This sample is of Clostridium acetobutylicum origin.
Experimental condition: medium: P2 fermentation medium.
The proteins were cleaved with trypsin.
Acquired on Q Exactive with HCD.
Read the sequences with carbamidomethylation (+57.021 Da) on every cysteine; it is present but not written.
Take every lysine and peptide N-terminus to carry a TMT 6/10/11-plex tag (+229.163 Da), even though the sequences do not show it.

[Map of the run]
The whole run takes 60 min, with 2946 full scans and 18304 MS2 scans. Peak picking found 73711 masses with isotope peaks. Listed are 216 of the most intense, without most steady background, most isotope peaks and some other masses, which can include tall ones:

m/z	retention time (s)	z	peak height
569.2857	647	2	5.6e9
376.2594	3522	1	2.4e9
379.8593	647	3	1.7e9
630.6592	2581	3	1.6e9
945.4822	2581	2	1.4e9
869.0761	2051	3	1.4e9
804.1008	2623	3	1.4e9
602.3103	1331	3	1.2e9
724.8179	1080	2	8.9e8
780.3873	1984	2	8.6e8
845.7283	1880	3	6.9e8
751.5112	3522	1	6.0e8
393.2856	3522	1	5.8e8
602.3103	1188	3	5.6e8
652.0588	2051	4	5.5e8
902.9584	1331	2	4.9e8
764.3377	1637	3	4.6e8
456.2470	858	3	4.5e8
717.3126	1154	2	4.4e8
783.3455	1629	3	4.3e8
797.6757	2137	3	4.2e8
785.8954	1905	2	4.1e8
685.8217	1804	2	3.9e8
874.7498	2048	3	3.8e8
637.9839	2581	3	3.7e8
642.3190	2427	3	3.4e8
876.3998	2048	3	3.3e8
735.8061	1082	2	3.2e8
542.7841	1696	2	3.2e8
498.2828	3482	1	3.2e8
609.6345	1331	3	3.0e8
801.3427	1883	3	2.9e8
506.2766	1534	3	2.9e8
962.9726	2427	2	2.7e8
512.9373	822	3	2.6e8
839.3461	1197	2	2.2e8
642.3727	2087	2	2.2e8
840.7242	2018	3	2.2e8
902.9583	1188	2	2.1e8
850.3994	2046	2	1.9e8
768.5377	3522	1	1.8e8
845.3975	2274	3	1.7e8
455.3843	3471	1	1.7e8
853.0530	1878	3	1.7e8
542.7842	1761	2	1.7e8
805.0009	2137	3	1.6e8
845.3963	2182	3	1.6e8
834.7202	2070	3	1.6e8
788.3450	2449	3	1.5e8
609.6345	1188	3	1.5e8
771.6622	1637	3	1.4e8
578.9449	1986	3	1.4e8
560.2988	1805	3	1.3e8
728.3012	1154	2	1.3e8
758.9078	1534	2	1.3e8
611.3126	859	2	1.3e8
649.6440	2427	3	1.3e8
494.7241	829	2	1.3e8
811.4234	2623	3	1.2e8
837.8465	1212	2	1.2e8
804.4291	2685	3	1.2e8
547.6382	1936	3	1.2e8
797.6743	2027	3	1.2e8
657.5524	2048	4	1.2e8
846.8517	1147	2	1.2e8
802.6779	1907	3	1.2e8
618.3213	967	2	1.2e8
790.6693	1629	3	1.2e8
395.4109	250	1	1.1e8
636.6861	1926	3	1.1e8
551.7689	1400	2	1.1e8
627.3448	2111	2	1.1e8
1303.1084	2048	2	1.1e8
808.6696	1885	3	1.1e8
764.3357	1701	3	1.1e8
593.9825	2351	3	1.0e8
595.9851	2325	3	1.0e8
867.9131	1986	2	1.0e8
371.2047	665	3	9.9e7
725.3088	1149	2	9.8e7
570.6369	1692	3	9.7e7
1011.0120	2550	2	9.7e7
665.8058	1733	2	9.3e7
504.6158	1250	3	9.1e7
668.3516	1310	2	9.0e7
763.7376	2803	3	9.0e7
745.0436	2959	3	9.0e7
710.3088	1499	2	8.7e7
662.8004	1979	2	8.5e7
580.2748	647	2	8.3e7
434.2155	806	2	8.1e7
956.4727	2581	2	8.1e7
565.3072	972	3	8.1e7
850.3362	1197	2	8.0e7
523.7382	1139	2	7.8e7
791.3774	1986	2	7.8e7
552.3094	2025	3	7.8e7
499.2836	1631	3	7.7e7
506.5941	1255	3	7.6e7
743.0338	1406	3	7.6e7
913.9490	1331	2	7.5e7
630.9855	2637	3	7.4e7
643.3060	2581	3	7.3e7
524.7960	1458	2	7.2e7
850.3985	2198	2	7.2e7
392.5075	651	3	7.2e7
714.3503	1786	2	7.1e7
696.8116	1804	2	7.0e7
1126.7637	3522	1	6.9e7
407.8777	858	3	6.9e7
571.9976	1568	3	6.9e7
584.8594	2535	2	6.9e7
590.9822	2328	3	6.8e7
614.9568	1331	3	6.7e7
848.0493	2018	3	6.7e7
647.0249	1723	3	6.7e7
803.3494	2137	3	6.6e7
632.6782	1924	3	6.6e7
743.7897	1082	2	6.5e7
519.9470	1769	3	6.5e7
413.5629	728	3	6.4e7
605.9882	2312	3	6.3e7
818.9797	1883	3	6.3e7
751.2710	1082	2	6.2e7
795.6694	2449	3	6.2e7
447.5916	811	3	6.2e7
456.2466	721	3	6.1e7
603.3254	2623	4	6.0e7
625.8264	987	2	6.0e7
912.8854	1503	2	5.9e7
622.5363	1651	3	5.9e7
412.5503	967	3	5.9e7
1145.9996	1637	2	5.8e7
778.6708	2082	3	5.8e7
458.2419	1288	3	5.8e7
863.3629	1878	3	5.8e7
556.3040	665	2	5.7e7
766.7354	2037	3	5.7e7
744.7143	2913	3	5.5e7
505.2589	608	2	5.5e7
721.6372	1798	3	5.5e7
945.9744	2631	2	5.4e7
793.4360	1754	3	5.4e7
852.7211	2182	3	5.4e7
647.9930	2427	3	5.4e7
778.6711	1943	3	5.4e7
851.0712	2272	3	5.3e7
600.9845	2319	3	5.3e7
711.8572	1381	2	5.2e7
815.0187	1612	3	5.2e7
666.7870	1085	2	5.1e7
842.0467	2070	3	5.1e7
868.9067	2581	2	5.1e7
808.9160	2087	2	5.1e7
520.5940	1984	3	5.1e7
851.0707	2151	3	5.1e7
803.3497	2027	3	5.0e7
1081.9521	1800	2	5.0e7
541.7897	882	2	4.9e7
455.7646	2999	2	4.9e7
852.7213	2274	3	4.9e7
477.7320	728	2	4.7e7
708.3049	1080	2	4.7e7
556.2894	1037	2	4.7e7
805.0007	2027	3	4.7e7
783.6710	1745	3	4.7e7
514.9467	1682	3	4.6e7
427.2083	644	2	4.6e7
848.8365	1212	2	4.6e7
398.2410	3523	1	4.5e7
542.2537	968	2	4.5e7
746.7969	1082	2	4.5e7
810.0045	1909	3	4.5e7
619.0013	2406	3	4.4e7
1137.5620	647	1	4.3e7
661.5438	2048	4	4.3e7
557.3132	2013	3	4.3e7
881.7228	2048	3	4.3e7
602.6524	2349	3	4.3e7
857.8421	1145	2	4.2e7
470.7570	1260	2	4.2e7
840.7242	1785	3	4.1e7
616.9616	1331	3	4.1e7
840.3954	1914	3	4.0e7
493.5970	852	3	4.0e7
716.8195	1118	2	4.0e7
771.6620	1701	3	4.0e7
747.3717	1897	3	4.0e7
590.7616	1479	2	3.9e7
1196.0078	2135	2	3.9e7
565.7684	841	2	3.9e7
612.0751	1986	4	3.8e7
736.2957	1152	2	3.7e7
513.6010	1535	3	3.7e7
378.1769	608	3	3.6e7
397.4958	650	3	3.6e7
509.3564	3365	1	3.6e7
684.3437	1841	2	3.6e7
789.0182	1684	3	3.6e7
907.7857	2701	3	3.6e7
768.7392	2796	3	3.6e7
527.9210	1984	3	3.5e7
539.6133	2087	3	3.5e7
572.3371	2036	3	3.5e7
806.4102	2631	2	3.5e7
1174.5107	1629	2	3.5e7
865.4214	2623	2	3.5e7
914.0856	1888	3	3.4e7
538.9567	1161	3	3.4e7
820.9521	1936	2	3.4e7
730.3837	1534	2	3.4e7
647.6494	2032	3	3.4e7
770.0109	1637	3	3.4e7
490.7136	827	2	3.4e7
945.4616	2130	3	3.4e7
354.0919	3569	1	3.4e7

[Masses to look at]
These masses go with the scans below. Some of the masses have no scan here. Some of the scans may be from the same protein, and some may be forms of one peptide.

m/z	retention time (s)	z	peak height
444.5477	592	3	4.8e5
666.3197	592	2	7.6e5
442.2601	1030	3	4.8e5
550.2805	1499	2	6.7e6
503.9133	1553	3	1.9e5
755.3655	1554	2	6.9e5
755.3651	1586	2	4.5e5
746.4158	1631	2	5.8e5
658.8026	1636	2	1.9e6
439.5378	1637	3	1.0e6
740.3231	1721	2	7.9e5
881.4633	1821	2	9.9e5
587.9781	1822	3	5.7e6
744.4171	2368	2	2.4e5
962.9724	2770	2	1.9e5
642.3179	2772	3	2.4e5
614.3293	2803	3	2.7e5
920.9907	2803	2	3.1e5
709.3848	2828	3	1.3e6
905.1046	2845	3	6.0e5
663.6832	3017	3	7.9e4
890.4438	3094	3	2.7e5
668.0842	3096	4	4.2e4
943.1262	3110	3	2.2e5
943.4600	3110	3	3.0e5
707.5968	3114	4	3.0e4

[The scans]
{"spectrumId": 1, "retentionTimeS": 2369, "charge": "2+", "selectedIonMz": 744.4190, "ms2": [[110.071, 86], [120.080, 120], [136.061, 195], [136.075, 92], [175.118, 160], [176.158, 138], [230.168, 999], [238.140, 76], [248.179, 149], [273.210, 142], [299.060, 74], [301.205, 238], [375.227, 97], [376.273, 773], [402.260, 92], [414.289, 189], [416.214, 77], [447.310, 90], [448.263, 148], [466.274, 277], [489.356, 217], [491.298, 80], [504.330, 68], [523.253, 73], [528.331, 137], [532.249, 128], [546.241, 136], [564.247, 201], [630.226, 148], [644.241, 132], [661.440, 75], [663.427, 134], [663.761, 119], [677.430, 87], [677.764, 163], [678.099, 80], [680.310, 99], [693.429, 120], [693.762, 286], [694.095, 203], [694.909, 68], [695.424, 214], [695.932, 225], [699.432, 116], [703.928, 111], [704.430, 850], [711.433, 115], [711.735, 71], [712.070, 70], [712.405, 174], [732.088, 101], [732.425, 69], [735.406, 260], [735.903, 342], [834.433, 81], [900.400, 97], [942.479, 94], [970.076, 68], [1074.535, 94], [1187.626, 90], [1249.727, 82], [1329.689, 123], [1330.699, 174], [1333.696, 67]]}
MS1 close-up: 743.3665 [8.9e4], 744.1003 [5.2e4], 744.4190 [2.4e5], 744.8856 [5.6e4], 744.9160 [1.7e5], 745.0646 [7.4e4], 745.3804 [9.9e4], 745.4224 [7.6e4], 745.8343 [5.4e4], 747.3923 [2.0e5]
Candidates:
1) ALNEY(ph)VLK: near certain
Matched peaks:
230.168	whole tag
376.273	y1
735.903	precursor-NH3(2+)
735.406	precursor-H2O(2+)
301.205	b1
695.932	precursor-H3PO4(2+) iso1
489.356	y2
695.424	precursor-H3PO4(2+)
414.289	b2
273.210	a1
528.331	b3
900.400	b5
942.479	y5-H2O
1074.535	y6
136.075	imm. Y
1187.626	y7

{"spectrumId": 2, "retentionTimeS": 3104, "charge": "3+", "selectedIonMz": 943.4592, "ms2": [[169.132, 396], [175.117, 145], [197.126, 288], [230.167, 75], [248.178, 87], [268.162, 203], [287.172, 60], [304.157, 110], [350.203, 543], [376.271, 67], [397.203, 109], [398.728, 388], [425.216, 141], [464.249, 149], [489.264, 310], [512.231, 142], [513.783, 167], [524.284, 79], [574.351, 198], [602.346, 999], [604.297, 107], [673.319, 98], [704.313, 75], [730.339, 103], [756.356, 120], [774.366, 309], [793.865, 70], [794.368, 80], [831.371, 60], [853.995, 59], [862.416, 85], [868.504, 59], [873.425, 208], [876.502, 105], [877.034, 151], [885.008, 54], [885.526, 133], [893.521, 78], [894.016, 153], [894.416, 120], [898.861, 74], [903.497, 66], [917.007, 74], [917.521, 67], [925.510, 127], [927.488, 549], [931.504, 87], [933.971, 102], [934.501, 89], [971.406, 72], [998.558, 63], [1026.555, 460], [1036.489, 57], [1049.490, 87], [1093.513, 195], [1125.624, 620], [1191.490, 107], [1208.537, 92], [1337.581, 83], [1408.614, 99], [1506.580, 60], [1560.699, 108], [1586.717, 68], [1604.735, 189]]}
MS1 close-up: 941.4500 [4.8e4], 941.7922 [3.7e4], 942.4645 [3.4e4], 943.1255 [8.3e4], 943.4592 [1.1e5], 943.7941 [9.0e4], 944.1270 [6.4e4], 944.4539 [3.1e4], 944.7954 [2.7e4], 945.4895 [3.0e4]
Candidates:
1) VCIPPMVVPVAEDGYVTS(ph)SNVER as its M+1 isotope: very likely
Matched peaks:
602.346	b3
1125.624	b8
927.488	b6
1026.555	b7
169.132	internal VP-CO
489.264	b2
774.366	y7-H3PO4
197.126	internal VP
873.425	y8-H3PO4
268.162	internal PVA
574.351	a3
1093.513	y10-H3PO4
1604.735	y15-H3PO4
175.117	y1
512.231	internal PVAED
425.216	internal PPMV
304.157	y2
397.203	internal PVAE
1191.490	y10
604.297	y5
1408.614	y13-H3PO4
673.319	y6-H3PO4
1208.537	y11-H3PO4
1337.581	y12-H3PO4
524.284	internal PPMVV
230.167	whole tag
971.406	y8
998.558	a7
1506.580	y13
1036.489	y9-H3PO4

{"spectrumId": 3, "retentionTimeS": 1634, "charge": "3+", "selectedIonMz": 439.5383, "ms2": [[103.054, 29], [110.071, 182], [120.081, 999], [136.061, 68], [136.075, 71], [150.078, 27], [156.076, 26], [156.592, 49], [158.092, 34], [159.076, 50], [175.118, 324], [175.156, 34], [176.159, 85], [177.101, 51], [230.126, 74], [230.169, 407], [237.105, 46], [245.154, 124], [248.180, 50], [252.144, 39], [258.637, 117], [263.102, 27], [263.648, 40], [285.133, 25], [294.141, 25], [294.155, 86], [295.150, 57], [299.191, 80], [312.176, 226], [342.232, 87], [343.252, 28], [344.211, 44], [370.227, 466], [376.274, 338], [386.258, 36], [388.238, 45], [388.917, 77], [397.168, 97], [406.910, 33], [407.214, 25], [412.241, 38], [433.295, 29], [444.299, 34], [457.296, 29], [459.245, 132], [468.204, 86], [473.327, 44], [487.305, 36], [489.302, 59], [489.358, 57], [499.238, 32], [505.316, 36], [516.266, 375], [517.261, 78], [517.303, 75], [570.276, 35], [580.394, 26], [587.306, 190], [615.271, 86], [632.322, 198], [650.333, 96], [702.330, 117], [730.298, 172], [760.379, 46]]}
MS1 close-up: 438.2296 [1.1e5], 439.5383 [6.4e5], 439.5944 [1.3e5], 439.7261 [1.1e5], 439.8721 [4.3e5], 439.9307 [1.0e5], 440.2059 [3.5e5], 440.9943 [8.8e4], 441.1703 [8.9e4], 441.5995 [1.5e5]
Candidates:
1) S(ph)AFDAGFHR: near certain
Matched peaks:
120.081	imm. F
370.227	b2-H3PO4
230.169	whole tag
516.266	y4
175.118	y1
312.176	y2
632.322	b4-H3PO4
587.306	y5
110.071	imm. H
730.298	b4
459.245	y3
258.637	y4(2+)
702.330	y6
397.168	b1
294.155	y5(2+)
468.204	b2
615.271	b3
230.126	y3(2+)
295.150	y2-NH3
156.592	y2(2+)
760.379	b6-H3PO4
570.276	y5-NH3
158.092	y1-NH3
499.238	y4-NH3
263.102	internal FD
285.133	internal FH

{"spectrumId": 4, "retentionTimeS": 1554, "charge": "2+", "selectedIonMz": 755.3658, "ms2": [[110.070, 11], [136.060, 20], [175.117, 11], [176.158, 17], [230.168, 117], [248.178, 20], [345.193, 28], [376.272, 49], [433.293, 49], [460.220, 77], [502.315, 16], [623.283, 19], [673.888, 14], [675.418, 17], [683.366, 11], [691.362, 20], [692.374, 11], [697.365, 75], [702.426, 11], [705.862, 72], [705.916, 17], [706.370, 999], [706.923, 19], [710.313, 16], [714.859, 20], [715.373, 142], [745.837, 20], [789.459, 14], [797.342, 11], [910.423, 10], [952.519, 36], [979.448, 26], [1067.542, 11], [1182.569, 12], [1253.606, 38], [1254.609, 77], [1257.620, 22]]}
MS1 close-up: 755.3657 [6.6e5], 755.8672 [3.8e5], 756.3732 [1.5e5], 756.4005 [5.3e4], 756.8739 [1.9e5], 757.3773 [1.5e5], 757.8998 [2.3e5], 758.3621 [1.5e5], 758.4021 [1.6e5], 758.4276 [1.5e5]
Candidates:
1) DDYSSLS(ph)GK: near certain
Matched peaks:
706.370	precursor-H3PO4(2+)
230.168	whole tag
460.220	b2
433.293	y2
376.272	y1
952.519	y7-H3PO4
345.193	b1
979.448	b7-H3PO4
623.283	b3
502.315	y3-H3PO4
710.313	b4
789.459	y6-H3PO4
797.342	b5
1067.542	y8-H3PO4
702.426	y5-H3PO4
910.423	b6

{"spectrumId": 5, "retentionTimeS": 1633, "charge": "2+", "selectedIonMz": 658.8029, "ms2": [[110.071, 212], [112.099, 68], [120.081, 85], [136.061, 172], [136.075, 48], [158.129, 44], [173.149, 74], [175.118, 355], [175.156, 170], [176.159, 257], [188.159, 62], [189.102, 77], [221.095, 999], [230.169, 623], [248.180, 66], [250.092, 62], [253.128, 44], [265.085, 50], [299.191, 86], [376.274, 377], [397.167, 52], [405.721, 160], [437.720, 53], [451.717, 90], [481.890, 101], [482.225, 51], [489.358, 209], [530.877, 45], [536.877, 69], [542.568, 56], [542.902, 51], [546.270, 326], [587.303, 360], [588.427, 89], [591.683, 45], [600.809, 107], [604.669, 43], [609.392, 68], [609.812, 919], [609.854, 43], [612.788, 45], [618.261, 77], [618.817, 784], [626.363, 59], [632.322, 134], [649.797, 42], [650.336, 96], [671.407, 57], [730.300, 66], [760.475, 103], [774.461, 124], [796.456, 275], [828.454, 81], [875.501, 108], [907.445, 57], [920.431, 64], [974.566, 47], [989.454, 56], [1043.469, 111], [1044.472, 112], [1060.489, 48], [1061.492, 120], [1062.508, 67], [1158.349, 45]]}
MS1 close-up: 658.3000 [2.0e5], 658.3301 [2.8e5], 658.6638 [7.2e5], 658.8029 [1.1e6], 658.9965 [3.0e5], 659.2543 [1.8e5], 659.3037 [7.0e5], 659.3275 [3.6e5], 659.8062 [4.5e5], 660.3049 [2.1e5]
The same neutral mass as scan 3, at another charge and at about the same time. Shared peaks include scan 3's b1, b4, y1 and y5.
Candidates:
1) S(ph)AFDAGFHR: near certain
Matched peaks:
609.812	precursor-H3PO4(2+)
230.169	whole tag
587.303	y5
175.118	y1
110.071	imm. H
632.322	b4-H3PO4
451.717	y8-H2O(2+)
120.081	imm. F
730.300	b4
920.431	y8
907.445	b7-H3PO4
397.167	b1
649.797	precursor-H2O(2+)

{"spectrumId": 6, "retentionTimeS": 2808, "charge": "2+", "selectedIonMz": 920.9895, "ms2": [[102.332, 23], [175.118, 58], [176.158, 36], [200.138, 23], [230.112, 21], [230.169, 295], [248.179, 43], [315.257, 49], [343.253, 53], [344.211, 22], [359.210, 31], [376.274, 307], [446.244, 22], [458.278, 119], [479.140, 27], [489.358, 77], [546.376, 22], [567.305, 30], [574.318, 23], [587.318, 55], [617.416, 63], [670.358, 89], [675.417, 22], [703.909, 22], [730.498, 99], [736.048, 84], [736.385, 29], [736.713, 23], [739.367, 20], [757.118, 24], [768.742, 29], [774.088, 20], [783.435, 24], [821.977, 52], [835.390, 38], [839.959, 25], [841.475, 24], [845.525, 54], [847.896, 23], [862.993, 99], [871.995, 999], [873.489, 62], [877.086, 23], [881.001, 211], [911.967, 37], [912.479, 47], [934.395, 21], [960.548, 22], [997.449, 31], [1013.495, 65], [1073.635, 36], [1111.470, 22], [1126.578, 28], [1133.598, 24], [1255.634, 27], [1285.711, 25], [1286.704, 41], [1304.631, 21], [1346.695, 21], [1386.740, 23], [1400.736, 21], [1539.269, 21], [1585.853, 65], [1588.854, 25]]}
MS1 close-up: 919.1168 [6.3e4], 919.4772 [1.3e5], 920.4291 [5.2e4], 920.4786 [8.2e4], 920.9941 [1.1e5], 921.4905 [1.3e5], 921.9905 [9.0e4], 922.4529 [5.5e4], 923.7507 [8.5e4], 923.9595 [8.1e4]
Candidates:
1) IDET(ph)LDDLQIK: near certain
Matched peaks:
871.995	precursor-H3PO4(2+)
376.274	y1
230.169	whole tag
458.278	b2
730.498	y4
670.358	b4-H3PO4
489.358	y2
1013.495	b7-H3PO4
617.416	y3
587.318	b3
845.525	y5
343.253	b1
315.257	a1
912.479	precursor-NH3(2+)
1073.635	y7
1126.578	b8-H3PO4
1285.711	y9-H3PO4
783.435	b5-H3PO4
1111.470	b7
960.548	y6
1400.736	y10-H3PO4

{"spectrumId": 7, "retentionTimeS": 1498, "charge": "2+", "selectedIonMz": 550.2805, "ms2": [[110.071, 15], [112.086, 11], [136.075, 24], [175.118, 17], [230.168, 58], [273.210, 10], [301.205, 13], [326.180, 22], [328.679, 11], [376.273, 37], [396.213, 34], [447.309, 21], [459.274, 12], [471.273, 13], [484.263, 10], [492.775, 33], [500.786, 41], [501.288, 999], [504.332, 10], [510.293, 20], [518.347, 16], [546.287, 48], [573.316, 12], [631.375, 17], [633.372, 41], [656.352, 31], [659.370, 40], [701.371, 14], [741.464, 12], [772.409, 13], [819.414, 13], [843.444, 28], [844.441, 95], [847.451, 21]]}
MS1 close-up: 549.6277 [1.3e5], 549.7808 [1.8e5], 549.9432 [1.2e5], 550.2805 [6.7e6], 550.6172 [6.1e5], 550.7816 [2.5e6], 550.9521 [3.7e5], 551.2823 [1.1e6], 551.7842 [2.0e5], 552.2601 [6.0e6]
Candidates:
1) AMNIVS(ph)R: very likely
Matched peaks:
501.288	precursor-H3PO4(2+)
230.168	whole tag
546.287	b3
659.370	b4
175.118	y1
701.371	y6-H3PO4
301.205	b1
112.086	imm. R-NH3
273.210	a1

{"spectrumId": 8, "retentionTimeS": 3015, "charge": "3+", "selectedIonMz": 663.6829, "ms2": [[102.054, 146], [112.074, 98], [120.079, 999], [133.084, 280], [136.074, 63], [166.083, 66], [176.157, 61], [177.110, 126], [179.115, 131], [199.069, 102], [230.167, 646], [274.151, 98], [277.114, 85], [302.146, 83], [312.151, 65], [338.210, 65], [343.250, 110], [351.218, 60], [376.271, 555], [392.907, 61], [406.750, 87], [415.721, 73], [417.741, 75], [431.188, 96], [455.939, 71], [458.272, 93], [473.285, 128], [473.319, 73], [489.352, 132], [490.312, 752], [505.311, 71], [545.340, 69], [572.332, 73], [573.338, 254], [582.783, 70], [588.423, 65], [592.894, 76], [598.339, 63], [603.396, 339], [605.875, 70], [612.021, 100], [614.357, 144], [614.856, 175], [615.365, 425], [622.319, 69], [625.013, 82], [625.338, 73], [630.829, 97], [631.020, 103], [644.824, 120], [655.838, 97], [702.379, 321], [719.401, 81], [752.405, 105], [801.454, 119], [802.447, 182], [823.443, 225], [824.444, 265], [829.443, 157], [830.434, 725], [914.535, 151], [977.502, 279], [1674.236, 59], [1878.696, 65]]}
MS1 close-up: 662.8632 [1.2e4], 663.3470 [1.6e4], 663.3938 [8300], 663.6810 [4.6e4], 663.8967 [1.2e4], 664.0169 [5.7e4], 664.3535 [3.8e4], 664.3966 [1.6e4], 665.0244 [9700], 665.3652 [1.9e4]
Candidates:
1) ITEEQFLS(ph)ELNK: near certain
Matched peaks:
120.079	imm. F
490.312	y2
830.434	b5
230.167	whole tag
376.271	y1
603.396	y3
702.379	b4
977.502	b6
573.338	b3
914.535	y6-H3PO4
102.054	imm. E
473.285	y2-NH3
801.454	y5-H3PO4
343.250	b1
631.020	precursor-H3PO4(3+)
545.340	a3

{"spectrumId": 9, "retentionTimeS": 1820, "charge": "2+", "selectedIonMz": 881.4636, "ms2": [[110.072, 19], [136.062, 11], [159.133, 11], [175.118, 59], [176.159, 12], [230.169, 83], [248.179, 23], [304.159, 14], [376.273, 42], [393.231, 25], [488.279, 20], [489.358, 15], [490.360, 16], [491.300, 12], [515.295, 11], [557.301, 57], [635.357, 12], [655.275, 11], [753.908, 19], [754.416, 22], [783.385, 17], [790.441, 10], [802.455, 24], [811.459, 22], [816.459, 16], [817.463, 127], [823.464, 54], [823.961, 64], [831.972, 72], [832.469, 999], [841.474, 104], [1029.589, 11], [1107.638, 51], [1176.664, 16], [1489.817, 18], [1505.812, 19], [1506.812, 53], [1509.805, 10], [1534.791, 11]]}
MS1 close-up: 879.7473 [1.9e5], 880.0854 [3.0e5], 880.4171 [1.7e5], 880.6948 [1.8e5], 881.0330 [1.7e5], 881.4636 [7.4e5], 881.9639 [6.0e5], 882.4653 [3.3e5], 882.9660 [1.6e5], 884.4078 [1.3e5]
Candidates:
1) YIEKDS(ph)ALER: near certain
Matched peaks:
832.469	precursor-H3PO4(2+)
230.169	whole tag
175.118	y1
557.301	y5-H3PO4
1107.638	b5
393.231	b1
488.279	y4
1489.817	b9-H3PO4
1176.664	b6-H3PO4
304.159	y2
635.357	b3
655.275	y5
515.295	y7-H3PO4(2+)
1029.589	y7-H3PO4

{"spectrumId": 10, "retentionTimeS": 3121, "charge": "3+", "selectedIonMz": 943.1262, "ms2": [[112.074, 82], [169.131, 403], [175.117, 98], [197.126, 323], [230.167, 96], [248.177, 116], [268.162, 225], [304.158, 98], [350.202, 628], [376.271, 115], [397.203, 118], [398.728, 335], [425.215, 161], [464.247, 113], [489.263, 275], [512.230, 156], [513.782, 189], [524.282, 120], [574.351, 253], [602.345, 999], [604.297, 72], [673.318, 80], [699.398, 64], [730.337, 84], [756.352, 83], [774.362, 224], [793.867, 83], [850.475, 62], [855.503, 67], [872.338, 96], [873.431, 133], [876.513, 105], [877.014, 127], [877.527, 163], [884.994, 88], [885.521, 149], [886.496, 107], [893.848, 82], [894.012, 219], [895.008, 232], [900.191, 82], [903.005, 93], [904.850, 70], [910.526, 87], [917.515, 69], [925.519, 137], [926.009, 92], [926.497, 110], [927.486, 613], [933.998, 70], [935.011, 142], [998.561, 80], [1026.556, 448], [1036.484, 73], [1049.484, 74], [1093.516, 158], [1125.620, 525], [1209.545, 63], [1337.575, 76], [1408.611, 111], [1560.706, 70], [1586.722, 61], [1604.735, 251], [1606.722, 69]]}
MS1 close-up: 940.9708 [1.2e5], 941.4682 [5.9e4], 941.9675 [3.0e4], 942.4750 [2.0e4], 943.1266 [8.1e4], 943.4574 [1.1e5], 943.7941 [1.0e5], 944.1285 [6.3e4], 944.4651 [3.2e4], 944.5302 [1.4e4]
Candidates:
1) VCIPPMVVPVAEDGYVTS(ph)SNVER: very likely
2) VCIPPMVVPVAEDGYVT(ph)SSNVER: long shot
3) VCIPPMVVPVAEDGYVTSS(ph)NVER: long shot
Too few site-determining ions to place the modification firmly.
Matched peaks, taking the likeliest candidate:
602.345	b3
927.486	b6
1125.620	b8
1026.556	b7
169.131	internal VP-CO
197.126	internal VP
489.263	b2
574.351	a3
1604.735	y15-H3PO4
268.162	internal PVA
774.362	y7-H3PO4
425.215	internal PPMV
1093.516	y10-H3PO4
512.230	internal PVAED
873.431	y8-H3PO4
524.282	internal PPMVV
397.203	internal PVAE
1408.611	y13-H3PO4
175.117	y1
304.158	y2
872.338	y7
230.167	whole tag
673.318	y6-H3PO4
998.561	a7
1337.575	y12-H3PO4
1036.484	y9-H3PO4
604.297	y5
699.398	b4

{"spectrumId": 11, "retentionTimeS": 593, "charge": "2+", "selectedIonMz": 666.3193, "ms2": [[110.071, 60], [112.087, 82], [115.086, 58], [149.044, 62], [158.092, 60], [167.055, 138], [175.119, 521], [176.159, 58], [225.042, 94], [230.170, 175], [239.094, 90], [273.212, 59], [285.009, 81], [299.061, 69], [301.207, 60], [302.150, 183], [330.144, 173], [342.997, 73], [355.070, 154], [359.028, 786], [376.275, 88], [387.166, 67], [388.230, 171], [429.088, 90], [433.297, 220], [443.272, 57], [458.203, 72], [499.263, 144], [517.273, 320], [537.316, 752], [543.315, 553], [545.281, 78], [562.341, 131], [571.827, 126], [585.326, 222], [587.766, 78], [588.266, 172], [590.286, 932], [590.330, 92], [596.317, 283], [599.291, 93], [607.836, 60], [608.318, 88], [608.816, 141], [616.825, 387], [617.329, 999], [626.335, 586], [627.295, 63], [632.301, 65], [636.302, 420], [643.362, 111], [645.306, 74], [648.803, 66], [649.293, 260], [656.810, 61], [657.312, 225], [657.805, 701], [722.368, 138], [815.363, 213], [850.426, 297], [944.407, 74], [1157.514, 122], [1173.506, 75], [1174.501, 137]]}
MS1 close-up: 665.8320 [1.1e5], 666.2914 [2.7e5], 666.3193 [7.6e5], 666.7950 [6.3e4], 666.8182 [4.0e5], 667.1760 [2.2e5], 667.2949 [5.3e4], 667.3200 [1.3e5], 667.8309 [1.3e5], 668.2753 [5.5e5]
Candidates:
1) AY(ph)RDEAAAR: near certain
Matched peaks:
617.329	precursor-H3PO4(2+)
657.805	precursor-NH3(2+)
175.119	y1
517.273	y5
657.312	precursor-H2O(2+)
815.363	b4
230.170	whole tag
388.230	y4
499.263	y5-H2O
1157.514	b8
112.087	imm. R-NH3
944.407	b5
632.301	y6
301.207	b1
158.092	y1-NH3
273.212	a1

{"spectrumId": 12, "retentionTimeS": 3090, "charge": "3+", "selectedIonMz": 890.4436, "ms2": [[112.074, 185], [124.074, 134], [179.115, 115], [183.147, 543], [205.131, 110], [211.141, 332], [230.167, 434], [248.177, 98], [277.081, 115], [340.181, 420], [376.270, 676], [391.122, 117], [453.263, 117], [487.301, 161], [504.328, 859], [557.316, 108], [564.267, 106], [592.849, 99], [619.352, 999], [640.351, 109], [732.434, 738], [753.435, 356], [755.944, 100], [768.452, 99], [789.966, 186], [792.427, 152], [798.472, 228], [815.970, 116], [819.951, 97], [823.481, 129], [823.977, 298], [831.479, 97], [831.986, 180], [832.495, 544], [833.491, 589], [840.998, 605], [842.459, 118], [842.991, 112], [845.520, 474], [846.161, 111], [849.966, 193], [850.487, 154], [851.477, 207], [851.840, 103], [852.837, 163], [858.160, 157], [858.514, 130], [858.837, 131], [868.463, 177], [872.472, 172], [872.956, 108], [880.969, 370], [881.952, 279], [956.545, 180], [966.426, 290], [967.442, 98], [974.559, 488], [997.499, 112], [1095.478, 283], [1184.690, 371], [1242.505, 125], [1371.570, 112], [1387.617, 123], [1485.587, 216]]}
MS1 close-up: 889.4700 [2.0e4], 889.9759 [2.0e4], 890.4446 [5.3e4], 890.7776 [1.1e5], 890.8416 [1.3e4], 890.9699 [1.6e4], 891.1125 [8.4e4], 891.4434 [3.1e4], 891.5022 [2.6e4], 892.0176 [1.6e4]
Candidates:
1) VNNT(ph)LDEM(ox)ENPIELLDQK: near certain
Matched peaks:
619.352	y3
504.328	y2
732.434	y4
376.270	y1
183.147	internal PI-CO
974.559	y6
845.520	y5
230.167	whole tag
340.181	internal PIE
1184.690	y8
753.435	b5-H3PO4
211.141	internal PI
1095.478	b7
1485.587	b10
956.545	y6-H2O
868.463	b6-H3PO4
487.301	y2-NH3
1242.505	b8
1387.617	b10-H3PO4
391.122	internal M(ox)EN
453.263	internal PIEL
277.081	internal EM(ox)
997.499	b7-H3PO4
640.351	b4-H3PO4
557.316	b3
592.849	y8(2+)

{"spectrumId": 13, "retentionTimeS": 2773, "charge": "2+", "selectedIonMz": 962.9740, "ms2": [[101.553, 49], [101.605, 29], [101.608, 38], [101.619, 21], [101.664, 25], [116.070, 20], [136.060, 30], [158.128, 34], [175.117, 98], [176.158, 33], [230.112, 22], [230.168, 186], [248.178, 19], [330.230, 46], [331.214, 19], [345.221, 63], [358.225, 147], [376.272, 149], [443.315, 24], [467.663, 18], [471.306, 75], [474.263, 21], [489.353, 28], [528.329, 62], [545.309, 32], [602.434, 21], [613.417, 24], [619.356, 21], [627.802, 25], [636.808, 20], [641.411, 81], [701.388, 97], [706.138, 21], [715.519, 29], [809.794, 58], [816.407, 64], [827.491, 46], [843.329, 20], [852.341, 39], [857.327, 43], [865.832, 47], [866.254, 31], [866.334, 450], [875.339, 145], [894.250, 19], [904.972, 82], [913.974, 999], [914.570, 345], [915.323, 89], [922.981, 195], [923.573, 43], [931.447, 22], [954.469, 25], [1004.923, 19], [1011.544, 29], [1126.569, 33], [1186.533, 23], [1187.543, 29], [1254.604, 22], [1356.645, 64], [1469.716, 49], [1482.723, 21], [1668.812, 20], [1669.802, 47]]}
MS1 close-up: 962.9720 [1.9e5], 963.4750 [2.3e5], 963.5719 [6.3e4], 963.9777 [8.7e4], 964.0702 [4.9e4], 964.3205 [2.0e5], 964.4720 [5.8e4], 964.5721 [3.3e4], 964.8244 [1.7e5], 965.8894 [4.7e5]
Candidates:
1) QIGIWS(ph)DDQVEGLR: near certain
Matched peaks:
913.974	precursor-H3PO4(2+)
230.168	whole tag
358.225	b1
175.117	y1
701.388	y6
641.411	b4
471.306	b2
816.407	y7
1356.645	y12-H3PO4
345.221	y3
528.329	b3
1469.716	y13-H3PO4
330.230	a1
827.491	b5
1126.569	b8-H3PO4
1011.544	b7-H3PO4
1187.543	y10-H3PO4 iso1
613.417	a4
443.315	a2
1186.533	y10-H3PO4
931.447	y8
1482.723	b11-H3PO4
474.263	y4

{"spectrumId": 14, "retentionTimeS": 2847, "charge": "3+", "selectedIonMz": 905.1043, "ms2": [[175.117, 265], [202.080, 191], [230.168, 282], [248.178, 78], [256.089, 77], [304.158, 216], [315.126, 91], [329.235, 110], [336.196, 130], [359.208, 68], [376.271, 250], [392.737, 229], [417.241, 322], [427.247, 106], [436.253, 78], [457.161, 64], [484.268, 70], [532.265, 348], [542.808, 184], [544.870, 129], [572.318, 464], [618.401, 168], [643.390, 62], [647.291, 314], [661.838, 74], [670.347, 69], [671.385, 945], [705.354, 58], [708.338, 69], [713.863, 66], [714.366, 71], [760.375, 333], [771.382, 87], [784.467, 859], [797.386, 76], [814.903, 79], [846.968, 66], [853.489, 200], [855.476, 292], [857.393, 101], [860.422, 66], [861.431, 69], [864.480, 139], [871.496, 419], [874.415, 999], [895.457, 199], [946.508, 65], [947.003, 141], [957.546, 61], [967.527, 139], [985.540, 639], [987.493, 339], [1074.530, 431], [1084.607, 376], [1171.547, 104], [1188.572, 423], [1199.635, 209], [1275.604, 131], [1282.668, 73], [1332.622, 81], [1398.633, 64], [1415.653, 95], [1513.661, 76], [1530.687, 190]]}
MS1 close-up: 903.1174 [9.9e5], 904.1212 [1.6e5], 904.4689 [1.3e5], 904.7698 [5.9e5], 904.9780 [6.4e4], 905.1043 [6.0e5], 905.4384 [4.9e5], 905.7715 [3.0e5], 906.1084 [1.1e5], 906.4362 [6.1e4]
Candidates:
1) VNEVLSNVDT(ph)GSNSINLDDIER as its M+1 isotope: near certain
Matched peaks:
874.415	y7
671.385	b4
784.467	b5
985.540	b7
572.318	b3
1074.530	y9
1188.572	y10
871.496	b6
1084.607	b8
532.265	y4
987.493	y8
760.375	y6
417.241	y3
647.291	y5
230.168	whole tag
175.117	y1
304.158	y2
1199.635	b9
853.489	b6-H2O
202.080	internal SN
1530.687	y14-H3PO4
967.527	b7-H2O
1275.604	y11
329.235	b1
1171.547	y10-NH3
857.393	y7-NH3
1415.653	y13-H3PO4
1332.622	y12
1282.668	b10-H3PO4
708.338	y13-H3PO4(2+)
643.390	a4
957.546	a7

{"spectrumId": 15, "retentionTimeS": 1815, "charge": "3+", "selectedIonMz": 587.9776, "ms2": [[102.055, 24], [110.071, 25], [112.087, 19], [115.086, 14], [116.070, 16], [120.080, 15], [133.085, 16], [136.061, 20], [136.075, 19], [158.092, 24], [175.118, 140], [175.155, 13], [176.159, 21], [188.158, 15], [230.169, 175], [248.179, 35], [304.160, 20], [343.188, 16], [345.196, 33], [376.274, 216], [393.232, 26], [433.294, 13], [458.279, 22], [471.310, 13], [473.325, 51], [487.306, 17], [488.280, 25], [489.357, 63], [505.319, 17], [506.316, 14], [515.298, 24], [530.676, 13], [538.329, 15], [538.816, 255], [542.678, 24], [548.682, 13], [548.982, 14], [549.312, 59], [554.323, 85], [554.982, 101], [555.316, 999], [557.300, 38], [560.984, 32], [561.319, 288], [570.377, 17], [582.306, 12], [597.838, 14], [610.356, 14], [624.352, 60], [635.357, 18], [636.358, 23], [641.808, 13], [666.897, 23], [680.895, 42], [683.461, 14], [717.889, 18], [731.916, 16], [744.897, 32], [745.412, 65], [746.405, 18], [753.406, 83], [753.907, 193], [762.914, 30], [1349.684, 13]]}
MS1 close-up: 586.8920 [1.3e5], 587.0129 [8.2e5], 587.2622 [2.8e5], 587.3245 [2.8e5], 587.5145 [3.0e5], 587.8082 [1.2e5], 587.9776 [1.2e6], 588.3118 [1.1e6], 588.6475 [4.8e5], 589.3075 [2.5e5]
The same neutral mass as scan 9, in a different charge state and at about the same time. The peaks in common include that scan's b1, b3, y1, y2 and y4.
Candidates:
1) YIEKDS(ph)ALER: near certain
Matched peaks:
555.316	precursor-H3PO4(3+)
230.169	whole tag
175.118	y1
554.323	b5(2+)
745.412	b9-H3PO4(2+)
624.352	b7-H3PO4(2+)
680.895	b8-H3PO4(2+)
557.300	y5-H3PO4
393.232	b1
488.280	y4
102.055	imm. E
515.298	y7-H3PO4(2+)
158.092	y1-NH3
636.358	y9-H3PO4(2+)
304.160	y2
136.075	imm. Y
112.087	imm. R-NH3
635.357	b3
487.306	internal EK
506.316	b2

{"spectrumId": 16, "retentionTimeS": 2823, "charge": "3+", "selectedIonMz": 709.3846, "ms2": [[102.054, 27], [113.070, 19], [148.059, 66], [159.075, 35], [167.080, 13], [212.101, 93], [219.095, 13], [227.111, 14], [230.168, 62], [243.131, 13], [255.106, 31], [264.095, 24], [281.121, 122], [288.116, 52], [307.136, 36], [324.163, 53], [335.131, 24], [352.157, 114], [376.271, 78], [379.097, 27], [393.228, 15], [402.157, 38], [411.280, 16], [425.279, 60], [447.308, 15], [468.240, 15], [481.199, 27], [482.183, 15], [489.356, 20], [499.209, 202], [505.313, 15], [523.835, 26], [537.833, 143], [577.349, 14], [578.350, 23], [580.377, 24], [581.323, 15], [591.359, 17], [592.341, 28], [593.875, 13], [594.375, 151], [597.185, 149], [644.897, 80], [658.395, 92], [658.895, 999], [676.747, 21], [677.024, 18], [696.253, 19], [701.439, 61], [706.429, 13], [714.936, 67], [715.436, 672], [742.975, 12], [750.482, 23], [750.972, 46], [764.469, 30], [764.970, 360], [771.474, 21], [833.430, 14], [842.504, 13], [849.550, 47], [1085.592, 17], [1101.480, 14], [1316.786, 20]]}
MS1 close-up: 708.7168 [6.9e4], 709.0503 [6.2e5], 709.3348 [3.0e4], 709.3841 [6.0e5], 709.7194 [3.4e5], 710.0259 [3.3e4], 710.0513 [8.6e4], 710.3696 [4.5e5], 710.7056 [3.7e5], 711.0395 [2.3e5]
Candidates: no peptide assigned

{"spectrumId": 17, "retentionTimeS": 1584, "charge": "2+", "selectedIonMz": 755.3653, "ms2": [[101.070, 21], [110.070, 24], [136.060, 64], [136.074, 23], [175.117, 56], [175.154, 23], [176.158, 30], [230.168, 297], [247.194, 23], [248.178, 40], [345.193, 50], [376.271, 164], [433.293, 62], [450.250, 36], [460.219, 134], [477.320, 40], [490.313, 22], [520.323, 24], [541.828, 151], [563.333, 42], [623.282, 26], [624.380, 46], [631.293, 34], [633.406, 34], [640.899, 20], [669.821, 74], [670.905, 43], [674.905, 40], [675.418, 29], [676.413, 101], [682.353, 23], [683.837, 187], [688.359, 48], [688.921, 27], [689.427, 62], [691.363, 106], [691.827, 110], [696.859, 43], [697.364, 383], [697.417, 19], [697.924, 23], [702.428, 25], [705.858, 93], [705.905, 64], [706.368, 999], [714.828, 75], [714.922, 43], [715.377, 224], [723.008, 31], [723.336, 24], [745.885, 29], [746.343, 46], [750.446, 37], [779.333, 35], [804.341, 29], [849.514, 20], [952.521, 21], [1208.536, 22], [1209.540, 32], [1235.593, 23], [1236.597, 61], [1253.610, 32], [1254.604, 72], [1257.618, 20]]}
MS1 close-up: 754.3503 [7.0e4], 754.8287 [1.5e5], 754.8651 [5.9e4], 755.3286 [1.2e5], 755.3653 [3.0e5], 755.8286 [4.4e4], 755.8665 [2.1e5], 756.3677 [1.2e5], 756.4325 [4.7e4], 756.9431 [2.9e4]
The same precursor as scan 4. A modification may sit on another residue here, which would move the fragments between the two sites. Recurring here: scan 4's b1, b2, b3, y1 and y2.
Candidates:
1) DDYSS(ph)LSGK: toss-up
2) DDYS(ph)SLSGK: toss-up
Too few site-determining ions to place the modification firmly.
Matched peaks, taking the likeliest candidate:
706.368	precursor-H3PO4(2+)
230.168	whole tag
376.271	y1
460.219	b2
433.293	y2
345.193	b1
779.333	b5-H3PO4
633.406	y4
623.282	b3
702.428	y5-H3PO4
520.323	y3
136.074	imm. Y
952.521	y7-H3PO4

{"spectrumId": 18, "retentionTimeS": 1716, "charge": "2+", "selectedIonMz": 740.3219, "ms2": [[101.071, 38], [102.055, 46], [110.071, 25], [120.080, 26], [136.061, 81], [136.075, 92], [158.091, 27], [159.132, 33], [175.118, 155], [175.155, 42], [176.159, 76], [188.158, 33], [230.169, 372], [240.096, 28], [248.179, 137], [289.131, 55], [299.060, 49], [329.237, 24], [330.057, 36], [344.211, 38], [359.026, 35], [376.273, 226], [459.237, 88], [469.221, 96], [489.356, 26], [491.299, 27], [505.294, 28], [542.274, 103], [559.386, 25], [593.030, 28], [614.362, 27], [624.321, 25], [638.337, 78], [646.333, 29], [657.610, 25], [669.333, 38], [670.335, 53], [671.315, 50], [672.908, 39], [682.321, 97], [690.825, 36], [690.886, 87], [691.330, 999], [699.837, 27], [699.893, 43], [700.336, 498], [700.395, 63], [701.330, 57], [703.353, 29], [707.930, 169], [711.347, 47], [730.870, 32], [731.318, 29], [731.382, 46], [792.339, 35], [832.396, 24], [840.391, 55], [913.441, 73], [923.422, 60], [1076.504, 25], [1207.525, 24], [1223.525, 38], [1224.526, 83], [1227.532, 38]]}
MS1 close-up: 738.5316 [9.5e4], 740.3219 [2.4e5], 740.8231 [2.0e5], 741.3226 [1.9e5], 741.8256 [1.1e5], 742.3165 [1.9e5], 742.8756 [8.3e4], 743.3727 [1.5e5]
Candidates:
1) NDT(ph)EIEYMR: near certain
Matched peaks:
691.330	precursor-H3PO4(2+)
230.169	whole tag
175.118	y1
542.274	b3-H3PO4
469.221	y3
136.075	imm. Y
459.237	b2
913.441	b6-H3PO4
923.422	y7-H3PO4
289.131	y2-NH3
840.391	y6
671.315	b4-H3PO4
711.347	y5
102.055	imm. E
344.211	b1
731.318	precursor-H2O(2+)
158.091	y1-NH3
1076.504	b7-H3PO4

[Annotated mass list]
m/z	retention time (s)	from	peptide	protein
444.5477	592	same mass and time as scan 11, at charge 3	AY(ph)RDEAAAR	Phage shock protein A (Q97M85)
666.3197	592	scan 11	AY(ph)RDEAAAR	Phage shock protein A (Q97M85)
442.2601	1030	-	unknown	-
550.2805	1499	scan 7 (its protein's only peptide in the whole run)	AMNIVS(ph)R	thiC (rests on one peptide)
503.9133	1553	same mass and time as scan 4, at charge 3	DDYSSLS(ph)GK	ATPase with chaperon activity, two ATP-binding domains, ClpC orthologs (Q97KL3)
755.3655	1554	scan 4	DDYSSLS(ph)GK	ATPase with chaperon activity, two ATP-binding domains, ClpC orthologs (Q97KL3)
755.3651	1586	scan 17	DDYSS(ph)LSGK (site uncertain)	ATPase with chaperon activity, two ATP-binding domains, ClpC orthologs (Q97KL3)
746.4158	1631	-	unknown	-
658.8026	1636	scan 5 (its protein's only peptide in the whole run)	S(ph)AFDAGFHR	secD (rests on one peptide)
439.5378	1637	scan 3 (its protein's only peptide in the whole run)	S(ph)AFDAGFHR	secD (rests on one peptide)
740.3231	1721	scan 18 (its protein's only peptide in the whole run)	NDT(ph)EIEYMR	map (rests on one peptide)
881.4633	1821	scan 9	YIEKDS(ph)ALER	ATPase with chaperon activity, two ATP-binding domains, ClpC orthologs (Q97KL3)
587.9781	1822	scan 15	YIEKDS(ph)ALER	ATPase with chaperon activity, two ATP-binding domains, ClpC orthologs (Q97KL3)
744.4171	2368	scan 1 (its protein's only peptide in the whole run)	ALNEY(ph)VLK	xpt (rests on one peptide)
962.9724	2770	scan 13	QIGIWS(ph)DDQVEGLR	NADH-dependent flavine oxidoreductase (Q97MK0)
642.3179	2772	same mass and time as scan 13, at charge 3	QIGIWS(ph)DDQVEGLR	NADH-dependent flavine oxidoreductase (Q97MK0)
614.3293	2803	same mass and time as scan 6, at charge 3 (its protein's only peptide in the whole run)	IDET(ph)LDDLQIK	SAM-dependent methyltransferase (Q97M92) (rests on one peptide)
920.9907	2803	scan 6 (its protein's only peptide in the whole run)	IDET(ph)LDDLQIK	SAM-dependent methyltransferase (Q97M92) (rests on one peptide)
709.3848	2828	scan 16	unknown	-
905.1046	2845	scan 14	VNEVLSNVDT(ph)GSNSINLDDIER as its M+1 isotope	Phage shock protein A (Q97M85)
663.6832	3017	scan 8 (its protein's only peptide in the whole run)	ITEEQFLS(ph)ELNK	hisS (rests on one peptide)
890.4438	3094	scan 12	VNNT(ph)LDEM(ox)ENPIELLDQK	Phage shock protein A (Q97M85)
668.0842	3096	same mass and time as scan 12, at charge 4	VNNT(ph)LDEM(ox)ENPIELLDQK	Phage shock protein A (Q97M85)
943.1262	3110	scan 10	VCIPPMVVPVAEDGYVTS(ph)SNVER (site uncertain)	NADH-dependent flavine oxidoreductase (Q97MK0)
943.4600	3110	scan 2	VCIPPMVVPVAEDGYVTS(ph)SNVER as its M+1 isotope	NADH-dependent flavine oxidoreductase (Q97MK0)
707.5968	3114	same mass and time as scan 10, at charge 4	VCIPPMVVPVAEDGYVTS(ph)SNVER (site uncertain)	NADH-dependent flavine oxidoreductase (Q97MK0)

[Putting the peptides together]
- Scans 2, 10 and 13: 2 peptides of NADH-dependent flavine oxidoreductase (CA_C0196, Q97MK0). These scans cover residues 19-41 and 70-83 of its 351 residues.
- Scans 4, 9, 15 and 17: 2 peptides of ATPase with chaperon activity, two ATP-binding domains, ClpC orthologs (CA_C0904, Q97KL3). These scans cover residues 285-294 and 628-636 of its 752 residues.
- Scans 11, 12 and 14: 3 peptides of Phage shock protein A (CA_C0313, Q97M85). These scans cover residues 15-32, 134-142 and 152-173 of its 218 residues.